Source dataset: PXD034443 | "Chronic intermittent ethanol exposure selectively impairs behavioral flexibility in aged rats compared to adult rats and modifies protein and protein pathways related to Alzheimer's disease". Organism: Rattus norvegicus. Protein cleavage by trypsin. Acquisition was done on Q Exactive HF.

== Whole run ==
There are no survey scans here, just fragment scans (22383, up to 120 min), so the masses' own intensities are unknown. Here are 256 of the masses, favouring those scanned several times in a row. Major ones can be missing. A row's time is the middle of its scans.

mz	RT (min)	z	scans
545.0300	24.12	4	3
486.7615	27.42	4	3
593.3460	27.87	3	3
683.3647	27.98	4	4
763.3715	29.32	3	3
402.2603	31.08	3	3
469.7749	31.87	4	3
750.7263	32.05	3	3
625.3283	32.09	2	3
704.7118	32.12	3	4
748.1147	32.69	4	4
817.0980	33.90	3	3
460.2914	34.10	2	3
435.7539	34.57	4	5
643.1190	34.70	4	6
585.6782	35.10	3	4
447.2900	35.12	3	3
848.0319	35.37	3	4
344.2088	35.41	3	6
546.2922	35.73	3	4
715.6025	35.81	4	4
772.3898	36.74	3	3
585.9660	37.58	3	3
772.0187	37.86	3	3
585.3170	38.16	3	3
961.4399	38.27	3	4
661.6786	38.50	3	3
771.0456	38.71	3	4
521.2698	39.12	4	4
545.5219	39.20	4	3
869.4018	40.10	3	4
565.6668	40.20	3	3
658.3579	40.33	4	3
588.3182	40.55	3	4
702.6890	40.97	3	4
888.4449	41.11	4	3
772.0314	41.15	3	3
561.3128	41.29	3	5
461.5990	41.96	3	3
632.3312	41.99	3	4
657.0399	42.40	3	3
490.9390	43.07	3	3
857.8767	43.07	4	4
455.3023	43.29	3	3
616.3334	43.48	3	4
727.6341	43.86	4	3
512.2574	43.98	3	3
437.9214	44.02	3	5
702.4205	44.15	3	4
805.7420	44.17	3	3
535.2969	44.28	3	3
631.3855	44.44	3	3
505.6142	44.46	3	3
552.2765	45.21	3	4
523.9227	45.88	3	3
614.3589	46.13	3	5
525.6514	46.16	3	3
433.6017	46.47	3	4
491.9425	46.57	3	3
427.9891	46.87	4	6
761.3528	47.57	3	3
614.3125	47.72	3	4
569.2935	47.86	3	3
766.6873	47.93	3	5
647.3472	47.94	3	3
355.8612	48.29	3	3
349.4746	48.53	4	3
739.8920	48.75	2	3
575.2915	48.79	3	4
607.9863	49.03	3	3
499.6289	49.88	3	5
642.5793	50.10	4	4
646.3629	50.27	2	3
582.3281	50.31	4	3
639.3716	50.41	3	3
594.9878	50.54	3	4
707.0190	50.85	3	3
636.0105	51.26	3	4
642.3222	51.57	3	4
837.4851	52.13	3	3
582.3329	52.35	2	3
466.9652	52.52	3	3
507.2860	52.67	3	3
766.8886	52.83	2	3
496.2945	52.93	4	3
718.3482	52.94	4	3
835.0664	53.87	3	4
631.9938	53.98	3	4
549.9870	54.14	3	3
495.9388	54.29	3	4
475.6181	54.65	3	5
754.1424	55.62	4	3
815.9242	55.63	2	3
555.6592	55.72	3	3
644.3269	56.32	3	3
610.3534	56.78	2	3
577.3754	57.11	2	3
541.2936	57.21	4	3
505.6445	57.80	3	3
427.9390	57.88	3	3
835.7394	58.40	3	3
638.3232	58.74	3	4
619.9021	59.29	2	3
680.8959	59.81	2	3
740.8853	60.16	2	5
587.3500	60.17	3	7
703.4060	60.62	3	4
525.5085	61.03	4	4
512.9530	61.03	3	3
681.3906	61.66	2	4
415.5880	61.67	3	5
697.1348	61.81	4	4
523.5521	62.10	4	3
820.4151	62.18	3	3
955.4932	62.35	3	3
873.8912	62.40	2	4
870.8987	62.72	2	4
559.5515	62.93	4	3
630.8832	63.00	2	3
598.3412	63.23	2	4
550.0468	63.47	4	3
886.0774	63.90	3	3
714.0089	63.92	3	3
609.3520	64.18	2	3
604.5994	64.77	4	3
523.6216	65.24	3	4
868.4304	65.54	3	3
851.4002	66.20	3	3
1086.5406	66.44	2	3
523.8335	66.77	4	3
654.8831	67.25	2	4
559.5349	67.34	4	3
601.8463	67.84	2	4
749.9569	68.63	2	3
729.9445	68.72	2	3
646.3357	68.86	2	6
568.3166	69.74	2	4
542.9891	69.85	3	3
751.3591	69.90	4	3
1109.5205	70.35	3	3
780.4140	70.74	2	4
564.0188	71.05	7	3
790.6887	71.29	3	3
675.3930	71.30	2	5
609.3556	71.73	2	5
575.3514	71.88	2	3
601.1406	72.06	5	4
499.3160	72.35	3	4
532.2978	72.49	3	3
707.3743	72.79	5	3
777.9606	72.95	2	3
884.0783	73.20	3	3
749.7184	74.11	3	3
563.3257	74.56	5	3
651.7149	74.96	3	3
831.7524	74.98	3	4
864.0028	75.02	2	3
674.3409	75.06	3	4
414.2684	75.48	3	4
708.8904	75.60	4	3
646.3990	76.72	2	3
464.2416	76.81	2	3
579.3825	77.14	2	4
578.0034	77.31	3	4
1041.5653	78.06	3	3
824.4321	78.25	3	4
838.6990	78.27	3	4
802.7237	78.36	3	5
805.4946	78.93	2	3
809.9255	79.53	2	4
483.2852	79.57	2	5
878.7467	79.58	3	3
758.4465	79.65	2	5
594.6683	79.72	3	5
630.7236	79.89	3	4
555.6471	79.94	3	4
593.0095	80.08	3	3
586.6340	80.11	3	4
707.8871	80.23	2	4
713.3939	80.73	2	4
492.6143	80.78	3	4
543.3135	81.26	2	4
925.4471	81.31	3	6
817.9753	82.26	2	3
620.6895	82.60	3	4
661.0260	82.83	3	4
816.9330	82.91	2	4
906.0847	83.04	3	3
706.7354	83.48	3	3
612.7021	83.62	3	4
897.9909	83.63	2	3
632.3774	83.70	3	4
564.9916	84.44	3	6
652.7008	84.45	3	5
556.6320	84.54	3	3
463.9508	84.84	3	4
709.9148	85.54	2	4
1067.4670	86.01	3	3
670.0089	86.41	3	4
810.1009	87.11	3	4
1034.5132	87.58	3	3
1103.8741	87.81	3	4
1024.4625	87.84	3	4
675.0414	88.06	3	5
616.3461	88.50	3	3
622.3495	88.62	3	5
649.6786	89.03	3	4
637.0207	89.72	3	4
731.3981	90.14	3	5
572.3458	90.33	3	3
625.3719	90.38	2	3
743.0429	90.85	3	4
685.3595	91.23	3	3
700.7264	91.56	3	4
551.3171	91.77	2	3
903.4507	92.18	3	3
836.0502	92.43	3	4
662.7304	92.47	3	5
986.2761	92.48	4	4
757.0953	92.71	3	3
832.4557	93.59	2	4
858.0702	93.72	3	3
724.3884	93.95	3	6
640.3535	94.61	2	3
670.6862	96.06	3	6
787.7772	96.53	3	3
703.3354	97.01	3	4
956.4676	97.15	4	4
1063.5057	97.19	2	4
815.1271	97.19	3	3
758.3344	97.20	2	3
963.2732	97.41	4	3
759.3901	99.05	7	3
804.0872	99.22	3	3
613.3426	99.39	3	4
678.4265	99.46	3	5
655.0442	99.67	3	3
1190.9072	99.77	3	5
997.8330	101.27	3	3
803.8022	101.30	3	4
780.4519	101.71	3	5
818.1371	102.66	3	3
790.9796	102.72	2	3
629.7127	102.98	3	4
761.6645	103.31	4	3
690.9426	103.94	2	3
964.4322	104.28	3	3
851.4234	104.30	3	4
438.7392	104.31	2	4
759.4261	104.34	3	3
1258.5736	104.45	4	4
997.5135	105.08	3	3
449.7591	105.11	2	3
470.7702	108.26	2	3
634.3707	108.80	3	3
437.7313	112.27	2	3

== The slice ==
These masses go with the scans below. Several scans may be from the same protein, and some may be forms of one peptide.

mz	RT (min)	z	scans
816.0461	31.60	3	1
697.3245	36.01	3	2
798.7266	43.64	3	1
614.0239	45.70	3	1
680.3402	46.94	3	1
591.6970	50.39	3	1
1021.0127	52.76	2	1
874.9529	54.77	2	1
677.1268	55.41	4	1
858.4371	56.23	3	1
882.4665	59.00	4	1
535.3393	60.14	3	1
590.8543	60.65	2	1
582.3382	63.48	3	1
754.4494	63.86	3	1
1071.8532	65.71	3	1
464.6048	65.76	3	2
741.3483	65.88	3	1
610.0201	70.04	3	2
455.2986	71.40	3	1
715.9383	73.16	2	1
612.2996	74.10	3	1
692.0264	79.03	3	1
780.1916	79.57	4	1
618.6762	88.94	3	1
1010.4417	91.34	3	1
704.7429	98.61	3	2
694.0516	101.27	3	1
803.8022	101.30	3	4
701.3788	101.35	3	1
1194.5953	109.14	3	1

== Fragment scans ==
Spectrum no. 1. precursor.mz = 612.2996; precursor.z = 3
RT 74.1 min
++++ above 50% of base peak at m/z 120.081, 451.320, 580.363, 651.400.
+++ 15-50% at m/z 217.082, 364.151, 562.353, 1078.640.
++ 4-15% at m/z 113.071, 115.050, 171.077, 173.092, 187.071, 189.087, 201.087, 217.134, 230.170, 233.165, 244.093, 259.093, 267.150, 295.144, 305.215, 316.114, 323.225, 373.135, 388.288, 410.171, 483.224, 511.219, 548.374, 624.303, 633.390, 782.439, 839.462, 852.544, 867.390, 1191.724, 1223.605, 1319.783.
First choice: TDFFIGGEEGMAEK(tmtpro)
Posterior probability: 0.99
Alternative assignments: nothing close
Peaks accounted for:
y1	451.32
y2	580.36
y3	651.40
y4	782.44
y5	839.46
b2	217.08
b3	364.15
b4	511.22
b5	624.30
b8	867.39
y2-H2O	562.35
y3-H2O	633.39
a2	189.09
a4	483.22
int. GG	115.05
int. AE-CO	173.09
int. GE	187.07
int. AE	201.09
int. GGE	244.09
int. EE	259.09
int. FF-CO	267.15
int. FF	295.14
int. GEE	316.11
int. GGEE	373.14
int. DFF	410.17
Imm-F	120.08
whole tag	305.22

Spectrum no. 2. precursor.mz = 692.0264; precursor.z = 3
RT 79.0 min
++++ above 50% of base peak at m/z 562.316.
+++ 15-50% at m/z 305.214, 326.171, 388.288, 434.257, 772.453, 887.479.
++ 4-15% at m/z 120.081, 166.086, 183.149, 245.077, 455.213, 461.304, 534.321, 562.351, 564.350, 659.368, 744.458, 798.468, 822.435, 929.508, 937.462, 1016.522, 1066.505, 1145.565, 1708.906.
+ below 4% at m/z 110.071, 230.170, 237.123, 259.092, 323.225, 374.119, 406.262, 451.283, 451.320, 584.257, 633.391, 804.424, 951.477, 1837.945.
First choice: (tmtpro)-EQPLDEEMK(tmtpro)EAF
Posterior probability: 0.99
Alternative assignments: nothing close
Peaks accounted for:
y1	166.09
y2	237.12
y4	798.47
y5	929.51
b1	434.26
b2	562.32
b3	659.37
b4	772.45
b5	887.48
b6	1016.52
b7	1145.57
b9	1708.91
b10	1837.95
a1	406.26
a2	534.32
a4	744.46
int. DE	245.08
int. EE	259.09
int. PLD	326.17
int. DEE	374.12
int. PLDE	455.21
int. K(tmtpro)E	562.35
int. MK(tmtpro)	564.35
int. PLDEE	584.26
int. K(tmtpro)EA	633.39
int. EEMK(tmtpro)	822.44
Imm-F	120.08
whole tag	305.21

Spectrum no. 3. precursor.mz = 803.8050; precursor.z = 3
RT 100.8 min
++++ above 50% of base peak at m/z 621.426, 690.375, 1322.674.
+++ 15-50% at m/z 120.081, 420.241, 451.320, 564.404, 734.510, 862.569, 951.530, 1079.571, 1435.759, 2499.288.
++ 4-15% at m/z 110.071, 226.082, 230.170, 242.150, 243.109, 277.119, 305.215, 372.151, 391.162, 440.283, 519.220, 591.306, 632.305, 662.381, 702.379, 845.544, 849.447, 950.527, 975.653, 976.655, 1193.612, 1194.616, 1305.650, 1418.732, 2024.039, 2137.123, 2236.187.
First choice: (tmtpro)-N(deam)NGVLFENQLLQIGLK(tmtpro)
Posterior probability: 0.90
Alternative assignments: (tmtpro)-NN(deam)GVLFENQLLQIGLK(tmtpro) (prob. 0.10)
Same sequence; the site is what is uncertain.
Peaks accounted for, assuming the first:
y1	451.32
y2	564.40
y3	621.43
y4	734.51
y5	862.57
y6	975.65
b1	420.24
b3	591.31
b4	690.38
b6	950.53
b7	1079.57
b8	1193.61
y5-NH3	845.54
a4	662.38
int. QL	242.15
int. NQ	243.11
int. FE	277.12
int. ENQ	372.15
int. FEN	391.16
int. FENQ	519.22
Imm-F	120.08
whole tag	305.22

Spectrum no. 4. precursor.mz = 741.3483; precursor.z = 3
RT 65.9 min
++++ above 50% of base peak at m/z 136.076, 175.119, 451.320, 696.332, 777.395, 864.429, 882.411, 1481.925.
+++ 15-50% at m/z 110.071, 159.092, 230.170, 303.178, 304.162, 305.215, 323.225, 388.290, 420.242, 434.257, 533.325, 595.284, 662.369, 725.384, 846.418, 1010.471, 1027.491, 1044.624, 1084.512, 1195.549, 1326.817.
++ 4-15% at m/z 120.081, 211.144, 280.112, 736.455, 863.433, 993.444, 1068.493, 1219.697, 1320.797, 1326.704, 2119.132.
First choice: (tmtpro)-DLEDSYGQQWTYEQR
Posterior probability: 0.99
Alternative assignments: nothing close
Peaks accounted for:
y1	175.12
y2	303.18
y4	595.28
y5	696.33
y6	882.41
y7	1010.47
y9	1195.55
b1	420.24
b2	533.33
b3	662.37
b4	777.40
b5	864.43
b6	1027.49
b7	1084.51
y7-NH3	993.44
b5-H2O	846.42
Imm-Y	136.08
Imm-W	159.09
whole tag	305.22

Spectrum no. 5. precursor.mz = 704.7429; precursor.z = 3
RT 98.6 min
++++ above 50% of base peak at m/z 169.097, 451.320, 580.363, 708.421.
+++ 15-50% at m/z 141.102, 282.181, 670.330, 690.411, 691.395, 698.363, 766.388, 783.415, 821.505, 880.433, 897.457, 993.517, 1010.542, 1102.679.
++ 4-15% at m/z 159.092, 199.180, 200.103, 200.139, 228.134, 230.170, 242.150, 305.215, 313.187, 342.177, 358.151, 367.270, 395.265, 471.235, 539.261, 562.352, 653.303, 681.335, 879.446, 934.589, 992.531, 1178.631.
First choice: QAIGWNINIPALLQEK(tmtpro)
Posterior probability: 0.99
Alternative assignments: nothing close
Peaks accounted for:
y1	451.32
y2	580.36
y3	708.42
y4	821.51
y5	934.59
y7	1102.68
b2	200.10
b3	313.19
b6	670.33
b7	783.42
b8	897.46
b9	1010.54
b11	1178.63
y2-H2O	562.35
y3-H2O	690.41
y3-NH3	691.40
b5-NH3	539.26
b6-NH3	653.30
b7-NH3	766.39
b8-H2O	879.45
b8-NH3	880.43
b9-H2O	992.53
b9-NH3	993.52
int. PA-CO	141.10
int. PA	169.10
int. NI-CO	200.14
int. NI	228.13
int. LQ	242.15
int. IPA	282.18
int. NIN	342.18
int. GWN	358.15
int. IPAL	395.27
int. IGWN	471.24
Imm-W	159.09
whole tag	305.22

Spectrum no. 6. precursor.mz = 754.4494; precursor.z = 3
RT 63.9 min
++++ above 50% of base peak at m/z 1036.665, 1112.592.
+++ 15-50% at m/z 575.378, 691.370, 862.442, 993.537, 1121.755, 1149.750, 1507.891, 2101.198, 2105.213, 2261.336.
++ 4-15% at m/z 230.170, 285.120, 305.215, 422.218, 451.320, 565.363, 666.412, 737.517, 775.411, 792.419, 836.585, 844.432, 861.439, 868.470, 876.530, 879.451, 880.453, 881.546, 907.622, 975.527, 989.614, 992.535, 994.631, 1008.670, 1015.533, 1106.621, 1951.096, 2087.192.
First choice: (tmtpro)-K(tmtpro)VAEIPFN(deam)STNK(tmtpro)
Posterior probability: 0.95
Alternative assignments: nothing close
Peaks accounted for:
y1	451.32
y2	565.36
y3	666.41
y5	868.47
y6	1015.53
y7	1112.59
b1	737.52
b2	836.59
b3	907.62
b4	1036.67
b5	1149.75
b5++	575.38
a4	1008.67
a5	1121.76
precursor	2261.34
whole tag	305.22

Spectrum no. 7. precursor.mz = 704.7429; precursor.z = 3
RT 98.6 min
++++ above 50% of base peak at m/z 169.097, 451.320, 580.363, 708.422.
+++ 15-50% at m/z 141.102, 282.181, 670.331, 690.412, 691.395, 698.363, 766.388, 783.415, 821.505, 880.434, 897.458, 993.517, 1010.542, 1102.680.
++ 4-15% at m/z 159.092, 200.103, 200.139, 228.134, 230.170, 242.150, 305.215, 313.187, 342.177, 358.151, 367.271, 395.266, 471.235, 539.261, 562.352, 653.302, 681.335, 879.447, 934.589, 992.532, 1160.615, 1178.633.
The same precursor as scan 5 and at about the same time. Recurring here: scan 5's b9, b11, y1, y2, y3, y4, y5 and y7.
First choice: QAIGWNINIPALLQEK(tmtpro)
Posterior probability: 0.99
Alternative assignments: nothing close
Peaks accounted for:
y1	451.32
y2	580.36
y3	708.42
y4	821.51
y5	934.59
y7	1102.68
b2	200.10
b3	313.19
b6	670.33
b7	783.42
b8	897.46
b9	1010.54
b11	1178.63
y2-H2O	562.35
y3-H2O	690.41
y3-NH3	691.40
b5-NH3	539.26
b6-NH3	653.30
b7-NH3	766.39
b8-H2O	879.45
b8-NH3	880.43
b9-H2O	992.53
b9-NH3	993.52
b11-H2O	1160.62
int. PA-CO	141.10
int. PA	169.10
int. NI-CO	200.14
int. NI	228.13
int. LQ	242.15
int. IPA	282.18
int. NIN	342.18
int. GWN	358.15
int. IPAL	395.27
int. IGWN	471.24
Imm-W	159.09
whole tag	305.22

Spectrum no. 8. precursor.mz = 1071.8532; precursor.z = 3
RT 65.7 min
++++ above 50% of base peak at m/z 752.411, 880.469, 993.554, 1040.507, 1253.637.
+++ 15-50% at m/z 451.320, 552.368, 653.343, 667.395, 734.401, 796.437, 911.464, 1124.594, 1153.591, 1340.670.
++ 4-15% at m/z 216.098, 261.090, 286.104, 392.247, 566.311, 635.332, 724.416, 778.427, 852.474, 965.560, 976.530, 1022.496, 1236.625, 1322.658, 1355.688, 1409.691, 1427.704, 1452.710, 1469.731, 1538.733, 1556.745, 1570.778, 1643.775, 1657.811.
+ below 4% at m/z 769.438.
First choice: (tmtpro)-SSSSVQLMESSESTNTTIEDEDTK(tmtpro)
Posterior probability: 0.99
Alternative assignments: nothing close
Peaks accounted for:
y1	451.32
y2	552.37
y3	667.40
y4	796.44
y5	911.46
y6	1040.51
y7	1153.59
y9	1355.69
y10	1469.73
y11	1570.78
y12	1657.81
b1	392.25
b3	566.31
b4	653.34
b5	752.41
b6	880.47
b7	993.55
b8	1124.59
b9	1253.64
b10	1340.67
b11	1427.70
b12	1556.75
b13	1643.78
y4-H2O	778.43
y6-H2O	1022.50
y10-NH3	1452.71
b4-H2O	635.33
b5-H2O	734.40
b7-NH3	976.53
b10-H2O	1322.66
b11-H2O	1409.69
b12-H2O	1538.73
a5	724.42
a6	852.47
a7	965.56
int. TN	216.10
int. ME	261.09

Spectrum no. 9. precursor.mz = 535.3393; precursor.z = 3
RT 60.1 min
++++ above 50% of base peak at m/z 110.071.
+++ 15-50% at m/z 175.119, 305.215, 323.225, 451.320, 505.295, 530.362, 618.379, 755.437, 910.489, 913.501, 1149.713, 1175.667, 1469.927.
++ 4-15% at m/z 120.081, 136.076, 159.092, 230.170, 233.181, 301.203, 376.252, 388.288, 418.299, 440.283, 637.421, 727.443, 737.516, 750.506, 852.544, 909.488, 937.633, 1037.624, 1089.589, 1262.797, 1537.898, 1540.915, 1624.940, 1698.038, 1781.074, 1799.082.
First choice: (tmtpro)-AELHVLSVK(tmtpro)
Posterior probability: 0.99
Alternative assignments: nothing close
Peaks accounted for:
y1	451.32
y3	637.42
y4	750.51
b1	376.25
b2	505.30
b3	618.38
b4	755.44
a4	727.44
Imm-H	110.07
whole tag	305.22

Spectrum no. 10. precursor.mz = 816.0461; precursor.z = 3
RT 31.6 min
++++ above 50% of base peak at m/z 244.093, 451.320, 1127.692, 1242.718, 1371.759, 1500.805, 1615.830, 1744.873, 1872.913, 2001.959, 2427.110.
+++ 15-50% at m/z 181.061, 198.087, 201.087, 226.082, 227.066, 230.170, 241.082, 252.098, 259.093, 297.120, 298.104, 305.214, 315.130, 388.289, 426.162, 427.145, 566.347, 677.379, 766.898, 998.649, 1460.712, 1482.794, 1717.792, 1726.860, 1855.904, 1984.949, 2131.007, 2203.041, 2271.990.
First choice: QDAEEEEDEEDEK(tmtpro)DK(tmtpro)
Posterior probability: 0.99
Alternative assignments: nothing close
Peaks accounted for:
y1	451.32
y2	566.35
y3	998.65
y4	1127.69
y5	1242.72
y6	1371.76
y7	1500.81
y8	1615.83
y9	1744.87
y13	2203.04
b2	244.09
b3	315.13
y6-H2O++	677.38
y7-H2O	1482.79
y9-H2O	1726.86
y10-H2O	1855.90
y11-H2O	1984.95
b2-H2O	226.08
b2-NH3	227.07
b3-H2O	297.12
b3-NH3	298.10
b4-H2O	426.16
b4-NH3	427.15
int. AE	201.09
int. EE-H2O	241.08
int. EE	259.09
whole tag	305.21

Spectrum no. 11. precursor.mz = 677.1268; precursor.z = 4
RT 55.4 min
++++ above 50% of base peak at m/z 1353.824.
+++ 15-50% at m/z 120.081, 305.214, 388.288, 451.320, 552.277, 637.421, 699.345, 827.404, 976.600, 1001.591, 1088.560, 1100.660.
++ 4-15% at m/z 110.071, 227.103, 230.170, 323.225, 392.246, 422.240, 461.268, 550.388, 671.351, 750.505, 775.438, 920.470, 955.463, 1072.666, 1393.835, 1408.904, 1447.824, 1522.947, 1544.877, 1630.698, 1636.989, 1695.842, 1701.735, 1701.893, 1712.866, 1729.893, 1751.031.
First choice: (tmtpro)-SC(cam)FQQNNNK(tmtpro)PEISVK(tmtpro)
Posterior probability: 0.99
Alternative assignments: nothing close
Peaks accounted for:
y1	451.32
y2	550.39
y3	637.42
y4	750.51
y6	976.60
y7	1408.90
y8	1522.95
y9	1636.99
y10	1751.03
b1	392.25
b2	552.28
b3	699.35
b4	827.40
b5	955.46
b9	1729.89
b9-NH3	1712.87
a3	671.35
a9	1701.89
int. PE	227.10
int. NNNK(tmtpro)	775.44
Imm-F	120.08
whole tag	305.21

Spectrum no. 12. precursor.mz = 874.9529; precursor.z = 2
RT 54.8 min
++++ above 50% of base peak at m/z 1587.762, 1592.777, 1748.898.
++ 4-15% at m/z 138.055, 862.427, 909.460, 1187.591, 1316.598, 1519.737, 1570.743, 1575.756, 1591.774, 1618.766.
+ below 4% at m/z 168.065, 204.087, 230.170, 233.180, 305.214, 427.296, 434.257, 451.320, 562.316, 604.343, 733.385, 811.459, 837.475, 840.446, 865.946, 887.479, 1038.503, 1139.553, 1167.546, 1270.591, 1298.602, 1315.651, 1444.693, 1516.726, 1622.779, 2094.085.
First choice: (tmtpro)-EQPLDEEMK(tmtpro), carrying a sodium ion in place of a proton (+21.982 Da) at an undetermined site
Posterior probability: 0.40
Alternative assignments: something else (prob. 0.60)
Peaks accounted for:
y1	451.32
y4	840.45
y7	1187.59
y8	1315.65
b1	434.26
b2	562.32
b5	909.46
b6	1038.50
b7	1167.55
a7	1139.55
precursor-H2O++	865.95
precursor	1748.90
whole tag	305.21

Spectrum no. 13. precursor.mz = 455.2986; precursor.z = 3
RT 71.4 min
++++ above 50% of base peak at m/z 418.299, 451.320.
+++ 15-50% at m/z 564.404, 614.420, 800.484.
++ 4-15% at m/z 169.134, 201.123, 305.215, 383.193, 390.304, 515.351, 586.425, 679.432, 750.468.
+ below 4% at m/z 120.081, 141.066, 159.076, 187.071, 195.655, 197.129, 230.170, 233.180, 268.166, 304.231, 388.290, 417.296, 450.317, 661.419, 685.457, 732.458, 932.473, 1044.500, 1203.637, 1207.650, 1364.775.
First choice: (tmtpro)-LPVADIK(tmtpro)
Posterior probability: 0.60
Alternative assignments: (tmtpro)-IPVADIK(tmtpro) (prob. 0.40)
The sequence fits with Ile and with Leu.
Peaks accounted for, assuming the first:
y1	451.32
y2	564.40
y3	679.43
y4	750.47
b1	418.30
b2	515.35
b3	614.42
b4	685.46
b5	800.48
y3-H2O	661.42
y4-H2O	732.46
a1	390.30
a3	586.43
int. AD-CO	159.08
int. PV-CO	169.13
int. AD	187.07
int. PV	197.13
int. PVA	268.17
int. PVAD	383.19
whole tag	305.22

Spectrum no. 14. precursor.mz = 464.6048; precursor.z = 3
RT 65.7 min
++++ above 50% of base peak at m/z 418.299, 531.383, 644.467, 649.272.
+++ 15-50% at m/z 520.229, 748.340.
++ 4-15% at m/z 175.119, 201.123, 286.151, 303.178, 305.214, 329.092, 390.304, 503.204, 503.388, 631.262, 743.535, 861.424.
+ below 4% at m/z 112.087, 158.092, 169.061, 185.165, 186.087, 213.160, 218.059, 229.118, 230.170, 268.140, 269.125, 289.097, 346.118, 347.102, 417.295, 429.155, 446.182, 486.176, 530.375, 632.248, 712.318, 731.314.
First choice: (tmtpro)-LIIVEGC(cam)QR
Posterior probability: 0.99
Alternative assignments: nothing close
Peaks accounted for:
y1	175.12
y2	303.18
y4	520.23
y5	649.27
y6	748.34
y7	861.42
b1	418.30
b2	531.38
b3	644.47
b4	743.54
y1-NH3	158.09
y2-NH3	286.15
y3-NH3	446.18
y4-NH3	503.20
y5-H2O	631.26
y5-NH3	632.25
y6-NH3	731.31
a1	390.30
a2	503.39
int. IV-CO	185.17
int. VE-CO	201.12
int. IV	213.16
int. GC(cam)	218.06
int. VE	229.12
int. C(cam)Q	289.10
int. EGC(cam)-H2O	329.09
int. GC(cam)Q	346.12
int. EGC(cam)	347.10
Imm-R-NH3	112.09
whole tag	305.21

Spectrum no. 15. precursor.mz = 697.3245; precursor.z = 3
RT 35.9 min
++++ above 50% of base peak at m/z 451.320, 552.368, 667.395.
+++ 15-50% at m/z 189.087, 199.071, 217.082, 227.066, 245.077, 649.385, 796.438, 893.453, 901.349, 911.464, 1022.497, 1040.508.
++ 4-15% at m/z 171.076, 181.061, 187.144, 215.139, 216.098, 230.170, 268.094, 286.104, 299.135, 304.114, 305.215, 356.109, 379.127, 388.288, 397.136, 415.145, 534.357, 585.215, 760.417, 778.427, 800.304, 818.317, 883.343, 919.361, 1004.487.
Against scan 8, the neutral mass is about 1123.59 Da lighter. Shared peaks include scan 8's y1, y2, y3, y4, y5 and y6. Moved by the same mass: that scan's b10 to 217.08 (b2 here), b11 to 304.11 (b3 here).
First choice: ESSESTNTTIEDEDTK(tmtpro)
Posterior probability: 0.99
Alternative assignments: nothing close
Peaks accounted for:
y1	451.32
y2	552.37
y3	667.40
y4	796.44
y5	911.46
y6	1040.51
b2	217.08
b3	304.11
y2-H2O	534.36
y3-H2O	649.39
y4-H2O	778.43
y5-H2O	893.45
y6-H2O	1022.50
b2-H2O	199.07
b3-H2O	286.10
b4-H2O	415.15
b8-H2O	818.32
b9-H2O	919.36
a2	189.09
int. TI-CO	187.14
int. TI	215.14
int. TN	216.10
int. ED-H2O	227.07
int. ED	245.08
whole tag	305.22

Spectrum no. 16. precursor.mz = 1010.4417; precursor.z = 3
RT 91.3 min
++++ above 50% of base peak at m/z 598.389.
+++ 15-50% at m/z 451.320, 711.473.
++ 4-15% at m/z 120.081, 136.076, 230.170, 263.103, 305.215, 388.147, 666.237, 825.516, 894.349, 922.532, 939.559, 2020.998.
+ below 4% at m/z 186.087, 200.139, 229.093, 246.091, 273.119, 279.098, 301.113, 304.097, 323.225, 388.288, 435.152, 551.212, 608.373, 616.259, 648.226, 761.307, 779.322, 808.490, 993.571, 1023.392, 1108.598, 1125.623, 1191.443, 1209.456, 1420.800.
First choice: YDSGQDLDEEGMNMGDFDANNIFK(tmtpro)
Posterior probability: 0.99
Alternative assignments: nothing close
Peaks accounted for:
y1	451.32
y2	598.39
y3	711.47
y4	825.52
y5	939.56
y7	1125.62
b2	279.10
b5	551.21
b6	666.24
b7	779.32
b8	894.35
b9	1023.39
b11	1209.46
y4-NH3	808.49
y5-NH3	922.53
y6-NH3	993.57
y7-NH3	1108.60
b6-H2O	648.23
b7-H2O	761.31
b11-H2O	1191.44
int. GQ	186.09
int. NN	229.09
int. MN	246.09
int. DF	263.10
int. SGQ	273.12
int. GQD	301.11
int. MGD	304.10
int. DSGQ	388.15
int. GDFD	435.15
Imm-F	120.08
Imm-Y	136.08
whole tag	305.22

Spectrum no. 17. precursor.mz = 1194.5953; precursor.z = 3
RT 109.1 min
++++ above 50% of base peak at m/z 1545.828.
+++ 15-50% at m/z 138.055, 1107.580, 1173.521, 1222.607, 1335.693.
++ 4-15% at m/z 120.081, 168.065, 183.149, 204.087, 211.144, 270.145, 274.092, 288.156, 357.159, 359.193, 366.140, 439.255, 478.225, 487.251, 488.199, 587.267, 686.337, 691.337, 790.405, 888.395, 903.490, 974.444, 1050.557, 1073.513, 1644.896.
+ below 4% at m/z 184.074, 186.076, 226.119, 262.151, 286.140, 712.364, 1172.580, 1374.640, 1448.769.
First choice: SSLAQPQMMVVSDVADMFVPLLDGFLVNVSESR
Posterior probability: 0.99
Alternative assignments: nothing close
Peaks accounted for:
y2	262.15
y4	478.23
y6	691.34
y7	790.41
y8	903.49
y9	1050.56
y10	1107.58
y11	1222.61
y12	1335.69
y13	1448.77
y14	1545.83
y15	1644.90
b3	288.16
b4	359.19
b5	487.25
b7	712.36
b9	974.44
b10	1073.51
b11	1172.58
b13	1374.64
b3-H2O	270.15
int. PL-CO	183.15
int. PL	211.14
int. QP	226.12
int. DVA	286.14
int. PQM	357.16
int. PLLD	439.26
int. PQMM	488.20
int. PQMMV	587.27
int. PQMMVV	686.34
Imm-F	120.08

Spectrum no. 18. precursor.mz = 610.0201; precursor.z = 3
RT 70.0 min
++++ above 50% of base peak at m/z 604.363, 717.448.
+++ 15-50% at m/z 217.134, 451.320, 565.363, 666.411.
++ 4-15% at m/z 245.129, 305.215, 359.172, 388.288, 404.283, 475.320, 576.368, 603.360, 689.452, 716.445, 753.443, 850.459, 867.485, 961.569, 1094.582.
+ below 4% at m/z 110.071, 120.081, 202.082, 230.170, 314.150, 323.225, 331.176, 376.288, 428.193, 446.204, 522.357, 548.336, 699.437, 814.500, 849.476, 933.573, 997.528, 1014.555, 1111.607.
Against scan 6, the neutral mass is about 433.29 Da lighter. Shared peaks include scan 6's y1, y2 and y3.
First choice: (tmtpro)-VAEIPFNSTNK(tmtpro)
Posterior probability: 0.99
Alternative assignments: nothing close
Peaks accounted for:
y1	451.32
y2	565.36
y3	666.41
y4	753.44
y5	867.49
y6	1014.56
y7	1111.61
b1	404.28
b2	475.32
b3	604.36
b4	717.45
b5	814.50
b6	961.57
y2-NH3	548.34
y5-H2O	849.48
y5-NH3	850.46
y6-NH3	997.53
y7-NH3	1094.58
b4-H2O	699.44
a1	376.29
a3	576.37
a4	689.45
a6	933.57
int. NS	202.08
int. PF-CO	217.13
int. PF	245.13
int. PFN	359.17
int. PFNS	446.20
Imm-F	120.08
whole tag	305.22

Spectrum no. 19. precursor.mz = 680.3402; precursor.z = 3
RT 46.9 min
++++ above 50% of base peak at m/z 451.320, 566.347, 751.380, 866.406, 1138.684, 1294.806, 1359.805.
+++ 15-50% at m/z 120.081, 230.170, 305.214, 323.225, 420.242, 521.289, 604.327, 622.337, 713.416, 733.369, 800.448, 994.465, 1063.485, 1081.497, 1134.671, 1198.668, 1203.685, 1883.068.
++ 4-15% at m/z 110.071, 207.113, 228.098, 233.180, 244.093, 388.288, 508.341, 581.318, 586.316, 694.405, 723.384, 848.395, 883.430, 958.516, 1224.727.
First choice: (tmtpro)-DTTEDQSGTSFDK(tmtpro)
Posterior probability: 0.99
Alternative assignments: nothing close
Peaks accounted for:
y1	451.32
y2	566.35
y3	713.42
y4	800.45
y6	958.52
b1	420.24
b2	521.29
b3	622.34
b4	751.38
b5	866.41
b6	994.47
b7	1081.50
b3-H2O	604.33
b4-H2O	733.37
b5-H2O	848.40
b7-H2O	1063.49
a4	723.38
int. DQ	244.09
Imm-F	120.08
whole tag	305.21

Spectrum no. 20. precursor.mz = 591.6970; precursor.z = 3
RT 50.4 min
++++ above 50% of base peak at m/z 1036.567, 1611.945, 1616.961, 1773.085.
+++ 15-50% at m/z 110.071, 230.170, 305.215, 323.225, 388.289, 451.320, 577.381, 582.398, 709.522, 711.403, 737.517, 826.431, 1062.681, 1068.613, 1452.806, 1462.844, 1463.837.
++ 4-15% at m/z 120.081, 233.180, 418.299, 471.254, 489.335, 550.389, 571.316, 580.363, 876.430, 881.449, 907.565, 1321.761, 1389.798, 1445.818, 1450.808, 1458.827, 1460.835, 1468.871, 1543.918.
First choice: (tmtpro)-K(tmtpro)PIDMEK(tmtpro)
Posterior probability: 0.99
Alternative assignments: nothing close
Peaks accounted for:
y1	451.32
y2	580.36
y3	711.40
y4	826.43
y6	1036.57
b1	737.52
b4	1062.68
a1	709.52
precursor	1773.09
whole tag	305.22

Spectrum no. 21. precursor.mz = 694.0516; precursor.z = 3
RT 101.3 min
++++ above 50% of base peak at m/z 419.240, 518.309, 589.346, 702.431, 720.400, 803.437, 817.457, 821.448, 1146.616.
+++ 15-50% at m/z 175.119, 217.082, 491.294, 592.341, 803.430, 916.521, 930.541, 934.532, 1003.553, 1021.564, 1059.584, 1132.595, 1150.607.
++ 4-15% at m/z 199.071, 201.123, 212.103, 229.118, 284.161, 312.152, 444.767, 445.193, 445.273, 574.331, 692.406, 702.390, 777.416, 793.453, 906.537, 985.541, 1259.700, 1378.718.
First choice: (tmtpro)-WTQTLSELDLAVPFR
Posterior probability: 0.99
Alternative assignments: nothing close
Peaks accounted for:
y1	175.12
y3	419.24
y4	518.31
y5	589.35
y6	702.43
y7	817.46
y8	930.54
y9	1059.58
y10	1146.62
y11	1259.70
b1	491.29
b2	592.34
b3	720.40
b4	821.45
b5	934.53
b6	1021.56
b7	1150.61
b9	1378.72
b2-H2O	574.33
b3-H2O	702.39
b4-H2O	803.44
b5-H2O	916.52
b6-H2O	1003.55
b7-H2O	1132.60
a3	692.41
a4	793.45
a5	906.54
int. SE-H2O	199.07
int. LS	201.12
int. SE	217.08
int. LD	229.12
int. SELD	445.19

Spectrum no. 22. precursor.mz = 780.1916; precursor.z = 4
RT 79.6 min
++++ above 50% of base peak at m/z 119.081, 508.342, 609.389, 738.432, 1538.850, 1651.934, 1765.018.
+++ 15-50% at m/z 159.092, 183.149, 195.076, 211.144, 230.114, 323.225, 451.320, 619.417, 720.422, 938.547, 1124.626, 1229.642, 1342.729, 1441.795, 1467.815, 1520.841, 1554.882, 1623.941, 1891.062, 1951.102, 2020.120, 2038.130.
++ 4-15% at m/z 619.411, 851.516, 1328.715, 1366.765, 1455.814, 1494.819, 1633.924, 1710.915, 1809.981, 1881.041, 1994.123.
First choice: (tmtpro)-TQPIVLGTASADHTALLWSIETGK(tmtpro)
Posterior probability: 0.90
Alternative assignments: nothing close
Peaks accounted for:
y1	451.32
y2	508.34
y3	609.39
y4	738.43
y5	851.52
y6	938.55
y7	1124.63
b16	1881.04
b17	1994.12
y4-H2O	720.42
b12-NH3	1441.80
int. GTA	230.11
Imm-W	159.09

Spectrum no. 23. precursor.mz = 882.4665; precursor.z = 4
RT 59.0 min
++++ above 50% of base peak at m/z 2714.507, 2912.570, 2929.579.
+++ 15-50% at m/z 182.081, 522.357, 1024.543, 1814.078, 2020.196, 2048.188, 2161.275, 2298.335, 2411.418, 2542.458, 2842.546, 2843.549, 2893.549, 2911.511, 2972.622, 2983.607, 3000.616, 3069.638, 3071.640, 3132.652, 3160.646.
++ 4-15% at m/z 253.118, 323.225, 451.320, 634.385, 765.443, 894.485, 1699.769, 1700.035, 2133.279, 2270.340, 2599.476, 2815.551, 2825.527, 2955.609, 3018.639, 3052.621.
First choice: (tmtpro)-NSK(tmtpro)PVHTTILNPHIHLMGDESAC(cam)IAY
Posterior probability: 0.90
Alternative assignments: nothing close
Peaks accounted for:
y1	182.08
y2	253.12
b10	1700.04
b11	1814.08
b13	2048.19
b14	2161.28
b15	2298.34
b16	2411.42
b17	2542.46
b18	2599.48
b19	2714.51
b20	2843.55
b20-H2O	2825.53
b21-H2O	2912.57
b22-H2O	2983.61
a13	2020.20
a14	2133.28
a15	2270.34
a20	2815.55

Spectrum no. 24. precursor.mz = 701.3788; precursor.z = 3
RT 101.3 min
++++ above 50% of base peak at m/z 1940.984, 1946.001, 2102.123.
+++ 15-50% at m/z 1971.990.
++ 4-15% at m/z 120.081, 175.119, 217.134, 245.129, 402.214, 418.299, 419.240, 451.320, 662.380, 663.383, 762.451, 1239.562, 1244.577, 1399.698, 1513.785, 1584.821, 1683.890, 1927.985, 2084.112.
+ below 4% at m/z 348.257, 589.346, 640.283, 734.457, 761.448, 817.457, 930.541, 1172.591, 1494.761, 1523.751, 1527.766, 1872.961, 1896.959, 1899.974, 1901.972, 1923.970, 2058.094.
First choice: (tmtpro)-WTQTLSELDLAVPFR with a sodium ion in place of a proton (+21.982 Da) (unlocalised)
Posterior probability: 0.40
Alternative assignments: something else (prob. 0.60)
Peaks accounted for:
y1	175.12
y3	419.24
y5	589.35
y7	817.46
y8	930.54
b7	1172.59
b10	1513.79
b11	1584.82
b12	1683.89
y3-NH3	402.21
precursor	2102.12
Imm-F	120.08

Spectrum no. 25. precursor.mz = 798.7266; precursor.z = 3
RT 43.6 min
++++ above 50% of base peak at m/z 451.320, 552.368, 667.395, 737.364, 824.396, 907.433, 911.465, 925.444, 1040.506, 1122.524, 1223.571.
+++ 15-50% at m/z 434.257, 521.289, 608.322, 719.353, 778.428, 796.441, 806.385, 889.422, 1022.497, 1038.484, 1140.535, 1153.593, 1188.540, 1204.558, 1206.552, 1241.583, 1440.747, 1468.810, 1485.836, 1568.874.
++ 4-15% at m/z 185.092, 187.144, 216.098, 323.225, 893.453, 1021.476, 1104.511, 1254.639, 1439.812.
Relative to scan 15, this peptide measures about 304.21 Da heavier. The peaks in common include that scan's y1, y2, y3, y4, y5 and y6. Moved by the same mass: scan 15's b2 to 521.29, b3 to 608.32.
First choice: (tmtpro)-ESSESTNTTIEDEDTK(tmtpro)
Posterior probability: 0.99
Alternative assignments: nothing close
Peaks accounted for:
y1	451.32
y2	552.37
y3	667.40
y4	796.44
y5	911.47
y6	1040.51
y7	1153.59
y8	1254.64
b1	434.26
b2	521.29
b3	608.32
b4	737.36
b5	824.40
b6	925.44
b8	1140.54
b9	1241.58
y4-H2O	778.43
y5-H2O	893.45
y6-H2O	1022.50
b4-H2O	719.35
b5-H2O	806.39
b6-H2O	907.43
b7-H2O	1021.48
b8-H2O	1122.52
b9-H2O	1223.57
int. TN	216.10

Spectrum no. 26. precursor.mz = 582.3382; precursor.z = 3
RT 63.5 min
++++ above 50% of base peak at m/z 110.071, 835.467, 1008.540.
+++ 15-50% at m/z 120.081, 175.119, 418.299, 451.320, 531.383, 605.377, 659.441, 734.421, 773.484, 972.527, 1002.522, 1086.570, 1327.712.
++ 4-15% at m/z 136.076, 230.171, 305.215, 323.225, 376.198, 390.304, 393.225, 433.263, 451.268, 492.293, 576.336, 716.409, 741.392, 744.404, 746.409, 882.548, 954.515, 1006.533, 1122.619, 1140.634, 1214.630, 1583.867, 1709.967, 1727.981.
First choice: (tmtpro)-ILQNHTEIVFAR
Posterior probability: 0.99
Alternative assignments: nothing close
Peaks accounted for:
y1	175.12
y3	393.23
y4	492.29
y5	605.38
y6	734.42
y7	835.47
y8	972.53
y9	1086.57
y10	1214.63
y11	1327.71
b1	418.30
b2	531.38
b3	659.44
b4	773.48
b7	1140.63
y3-NH3	376.20
y6-H2O	716.41
y8-H2O	954.52
b7-H2O	1122.62
a1	390.30
precursor-H2O+++	576.34
Imm-H	110.07
Imm-F	120.08
whole tag	305.22

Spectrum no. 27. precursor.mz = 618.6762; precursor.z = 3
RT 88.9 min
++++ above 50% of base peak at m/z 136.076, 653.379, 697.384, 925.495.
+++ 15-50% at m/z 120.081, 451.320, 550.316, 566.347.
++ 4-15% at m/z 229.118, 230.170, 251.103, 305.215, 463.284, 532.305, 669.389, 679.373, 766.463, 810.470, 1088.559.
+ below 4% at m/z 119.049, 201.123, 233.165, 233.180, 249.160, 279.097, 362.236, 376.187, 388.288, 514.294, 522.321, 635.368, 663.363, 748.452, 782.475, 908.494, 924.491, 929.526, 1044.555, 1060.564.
First choice: (tmtpro)-GTSFLDYLSDK(tmtpro)
Posterior probability: 0.99
Alternative assignments: nothing close
Peaks accounted for:
y1	451.32
y2	566.35
y3	653.38
y4	766.46
y5	929.53
y6	1044.56
b1	362.24
b2	463.28
b3	550.32
b4	697.38
b5	810.47
b6	925.50
b7	1088.56
y3-H2O	635.37
y4-H2O	748.45
b3-H2O	532.31
b4-H2O	679.37
a3	522.32
a4	669.39
a5	782.48
a7	1060.56
int. LS	201.12
int. LD	229.12
int. DY-CO	251.10
int. DY	279.10
int. FLD	376.19
Imm-F	120.08
Imm-Y	136.08
whole tag	305.22

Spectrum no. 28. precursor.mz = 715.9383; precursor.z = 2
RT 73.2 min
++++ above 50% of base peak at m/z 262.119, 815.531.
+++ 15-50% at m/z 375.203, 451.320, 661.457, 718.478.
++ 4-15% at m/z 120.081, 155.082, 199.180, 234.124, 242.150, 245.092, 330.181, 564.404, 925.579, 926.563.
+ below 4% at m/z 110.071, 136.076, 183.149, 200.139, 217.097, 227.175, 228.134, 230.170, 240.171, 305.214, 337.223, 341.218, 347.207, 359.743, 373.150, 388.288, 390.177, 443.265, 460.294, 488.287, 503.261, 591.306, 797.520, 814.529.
First choice: FNIIQPGPIK(tmtpro)
Posterior probability: 0.99
Alternative assignments: nothing close
Peaks accounted for:
y1	451.32
y2	564.40
y3	661.46
y4	718.48
y5	815.53
b2	262.12
b3	375.20
b4	488.29
y6-NH3	926.56
b2-NH3	245.09
a2	234.12
a3	347.21
a4	460.29
int. PG	155.08
int. II-CO	199.18
int. NI-CO	200.14
int. II	227.18
int. NI	228.13
int. IQ	242.15
int. NII	341.22
Imm-F	120.08
whole tag	305.21

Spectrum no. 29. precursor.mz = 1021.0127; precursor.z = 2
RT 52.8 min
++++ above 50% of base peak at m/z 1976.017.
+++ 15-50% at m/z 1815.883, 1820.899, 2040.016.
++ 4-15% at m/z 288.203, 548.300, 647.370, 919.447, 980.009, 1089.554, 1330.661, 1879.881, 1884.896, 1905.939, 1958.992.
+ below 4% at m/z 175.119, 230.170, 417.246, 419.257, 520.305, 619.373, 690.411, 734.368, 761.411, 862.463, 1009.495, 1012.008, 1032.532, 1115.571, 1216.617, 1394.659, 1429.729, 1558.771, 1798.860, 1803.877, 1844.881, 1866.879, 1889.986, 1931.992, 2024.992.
First choice: (tmtpro)-NEVNTM(ox)LGQSTEELR
Posterior probability: 0.99
Alternative assignments: nothing close
Peaks accounted for:
y1	175.12
y2	288.20
y3	417.25
y6	734.37
y8	919.45
y9	1032.53
y12	1394.66
b1	419.26
b2	548.30
b3	647.37
b4	761.41
b5	862.46
b6	1009.50
y10-CH4SO	1115.57
y11-CH4SO	1216.62
y12-CH4SO	1330.66
y13-CH4SO	1429.73
y14-CH4SO	1558.77
a2	520.31
a3	619.37
precursor-H2O++	1012.01

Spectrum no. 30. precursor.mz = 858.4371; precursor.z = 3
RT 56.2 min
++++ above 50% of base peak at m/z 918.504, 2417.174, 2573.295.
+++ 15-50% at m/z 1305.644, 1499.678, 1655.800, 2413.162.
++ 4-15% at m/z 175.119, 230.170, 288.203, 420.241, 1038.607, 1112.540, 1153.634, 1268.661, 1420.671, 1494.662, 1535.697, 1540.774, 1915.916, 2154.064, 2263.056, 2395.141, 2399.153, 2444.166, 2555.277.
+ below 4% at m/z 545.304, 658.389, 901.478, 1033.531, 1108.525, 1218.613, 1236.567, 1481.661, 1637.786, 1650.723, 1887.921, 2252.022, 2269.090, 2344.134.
First choice: (tmtpro)-DAK(tmtpro)DDDSGQDPYIQELR
Posterior probability: 0.99
Alternative assignments: nothing close
Peaks accounted for:
y1	175.12
y2	288.20
y4	545.30
y5	658.39
y7	918.50
y8	1033.53
y10	1218.61
y11	1305.64
y12	1420.67
y13	1535.70
y14	1650.72
y16	2154.06
b1	420.24
b4	1038.61
b5	1153.63
b6	1268.66
b9	1540.77
b10	1655.80
b12	1915.92
y7-NH3	901.48
b10-H2O	1637.79
b15-NH3	2269.09
a12	1887.92
precursor	2573.30

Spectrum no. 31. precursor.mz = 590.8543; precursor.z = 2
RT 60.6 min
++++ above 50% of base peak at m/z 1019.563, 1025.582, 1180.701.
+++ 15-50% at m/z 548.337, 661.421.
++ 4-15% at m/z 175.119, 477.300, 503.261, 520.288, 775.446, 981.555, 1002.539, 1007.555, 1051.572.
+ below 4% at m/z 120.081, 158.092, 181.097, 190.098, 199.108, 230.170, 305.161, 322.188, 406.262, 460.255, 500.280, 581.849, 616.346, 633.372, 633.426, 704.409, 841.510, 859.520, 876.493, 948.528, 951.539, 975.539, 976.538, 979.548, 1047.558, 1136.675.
First choice: (tmtpro)-TAALPTFR
Posterior probability: 0.99
Alternative assignments: nothing close
Peaks accounted for:
y1	175.12
y2	322.19
y4	520.29
y5	633.37
y6	704.41
y7	775.45
b1	406.26
b2	477.30
b3	548.34
b4	661.42
b6	859.52
y1-NH3	158.09
y2-NH3	305.16
y4-NH3	503.26
y5-NH3	616.35
b6-H2O	841.51
a4	633.43
precursor-H2O++	581.85
precursor	1180.70
Imm-F	120.08

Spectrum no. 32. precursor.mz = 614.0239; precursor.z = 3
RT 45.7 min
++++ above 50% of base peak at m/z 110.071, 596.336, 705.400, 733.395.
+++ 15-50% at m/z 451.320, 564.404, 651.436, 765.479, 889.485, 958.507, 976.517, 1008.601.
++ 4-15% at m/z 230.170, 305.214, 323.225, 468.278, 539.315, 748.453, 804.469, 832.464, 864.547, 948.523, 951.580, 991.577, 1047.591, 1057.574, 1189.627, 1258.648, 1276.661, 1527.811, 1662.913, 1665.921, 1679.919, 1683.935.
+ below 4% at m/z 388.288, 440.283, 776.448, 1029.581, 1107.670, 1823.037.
First choice: (tmtpro)-YAGHVGSVNSIK(tmtpro)
Posterior probability: 0.99
Alternative assignments: nothing close
Peaks accounted for:
y1	451.32
y2	564.40
y3	651.44
y4	765.48
y5	864.55
y6	951.58
y7	1008.60
y8	1107.67
b1	468.28
b2	539.32
b3	596.34
b4	733.40
b5	832.46
b6	889.49
b7	976.52
b9	1189.63
b10	1276.66
y4-NH3	748.45
y7-NH3	991.58
b7-H2O	958.51
b8-H2O	1057.57
b10-H2O	1258.65
a1	440.28
a4	705.40
a5	804.47
a7	948.52
Imm-H	110.07
whole tag	305.21

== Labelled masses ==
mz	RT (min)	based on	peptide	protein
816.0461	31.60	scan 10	QDAEEEEDEEDEK(tmtpro)DK(tmtpro)	Nudc
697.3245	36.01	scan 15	ESSESTNTTIEDEDTK(tmtpro)	Camk2a
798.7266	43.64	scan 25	(tmtpro)-ESSESTNTTIEDEDTK(tmtpro)	Camk2a
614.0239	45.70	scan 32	(tmtpro)-YAGHVGSVNSIK(tmtpro)	Wdr37
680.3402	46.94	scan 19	(tmtpro)-DTTEDQSGTSFDK(tmtpro)	Atp1a3
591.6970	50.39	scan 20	(tmtpro)-K(tmtpro)PIDMEK(tmtpro)	Trappc10
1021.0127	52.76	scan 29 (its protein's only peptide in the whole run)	(tmtpro)-NEVNTM(ox)LGQSTEELR	Apoe (rests on one peptide)
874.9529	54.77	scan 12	(tmtpro)-EQPLDEEMK(tmtpro) + a sodium ion in place of a proton (+21.982 Da) (site open) (only a guess)	Atp1a3, if the peptide is right
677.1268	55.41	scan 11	(tmtpro)-SC(cam)FQQNNNK(tmtpro)PEISVK(tmtpro)	Utrn
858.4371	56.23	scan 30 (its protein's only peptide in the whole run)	(tmtpro)-DAK(tmtpro)DDDSGQDPYIQELR	Uros (rests on one peptide)
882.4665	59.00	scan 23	(tmtpro)-NSK(tmtpro)PVHTTILNPHIHLMGDESAC(cam)IAY	Camk2a
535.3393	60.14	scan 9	(tmtpro)-AELHVLSVK(tmtpro)	Utrn
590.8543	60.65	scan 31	(tmtpro)-TAALPTFR	Tmem30a
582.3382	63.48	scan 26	(tmtpro)-ILQNHTEIVFAR	Atp1a3
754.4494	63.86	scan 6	(tmtpro)-K(tmtpro)VAEIPFN(deam)STNK(tmtpro)	Atp1a3 (or a close relative)
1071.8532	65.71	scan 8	(tmtpro)-SSSSVQLMESSESTNTTIEDEDTK(tmtpro)	a variant or close relative of Camk2a
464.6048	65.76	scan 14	(tmtpro)-LIIVEGC(cam)QR	Atp1a3 (or a close relative)
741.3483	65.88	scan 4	(tmtpro)-DLEDSYGQQWTYEQR	Atp1a3
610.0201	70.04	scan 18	(tmtpro)-VAEIPFNSTNK(tmtpro)	Atp1a3 (or a close relative)
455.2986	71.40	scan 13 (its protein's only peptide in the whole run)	(tmtpro)-LPVADIK(tmtpro) (I or L uncertain)	Elmo1 (rests on one peptide)
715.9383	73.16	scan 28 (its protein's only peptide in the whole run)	FNIIQPGPIK(tmtpro)	Decr1 (rests on one peptide)
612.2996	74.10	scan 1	TDFFIGGEEGMAEK(tmtpro)	Nudc
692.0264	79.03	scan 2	(tmtpro)-EQPLDEEMK(tmtpro)EAF	Atp1a3
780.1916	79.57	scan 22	(tmtpro)-TQPIVLGTASADHTALLWSIETGK(tmtpro)	Wdr37
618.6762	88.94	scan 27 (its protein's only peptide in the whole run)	(tmtpro)-GTSFLDYLSDK(tmtpro)	Bltp3b (rests on one peptide)
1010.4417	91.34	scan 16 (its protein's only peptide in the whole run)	YDSGQDLDEEGMNMGDFDANNIFK(tmtpro)	Dnajc7 (rests on one peptide)
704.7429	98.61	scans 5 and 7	QAIGWNINIPALLQEK(tmtpro)	Wdr37
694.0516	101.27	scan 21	(tmtpro)-WTQTLSELDLAVPFR	Nudc
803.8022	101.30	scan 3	(tmtpro)-N(deam)NGVLFENQLLQIGLK(tmtpro) (site uncertain)	Ap2a2
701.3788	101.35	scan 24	(tmtpro)-WTQTLSELDLAVPFR with a sodium ion in place of a proton (+21.982 Da); the site is not settled (only a guess)	Nudc, if the peptide is right
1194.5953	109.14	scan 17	SSLAQPQMMVVSDVADMFVPLLDGFLVNVSESR	Sec24c

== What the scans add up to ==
- Scans 1, 10 and 21: 3 peptides of Nuclear migration protein nudC (Nudc, Q63525). These scans cover residues 40-53, 143-157 and 175-189 of its 332 residues. Scan 24 may belong here too.
- Scans 2, 4, 6, 14, 18, 19 and 26: 7 peptides of Sodium/potassium-transporting ATPase subunit alpha-3 (Atp1a3, P06687). These scans cover residues 391-403, 466-477, 517-528, 671-682, 689-697 and 887-901 of its 1013 residues. 3 of the peptides could also come from a close relative. Scan 12 may belong here too.
- Scans 5, 7, 22 and 32: 3 peptides of WD repeat-containing protein 37 (Wdr37, A0ABK0LE87). These scans cover residues 167-190, 195-206 and 481-496 of its 496 residues.
- Scans 8, 15, 23 and 25: 3 peptides of Calcium/calmodulin-dependent protein kinase type II subunit alpha (Camk2a, P11275) or of its close relatives.
- Scans 9 and 11: 2 peptides of Utrophin (Utrn, G3V7L1). These scans cover residues 1456-1464 and 3009-3023 of its 3419 residues.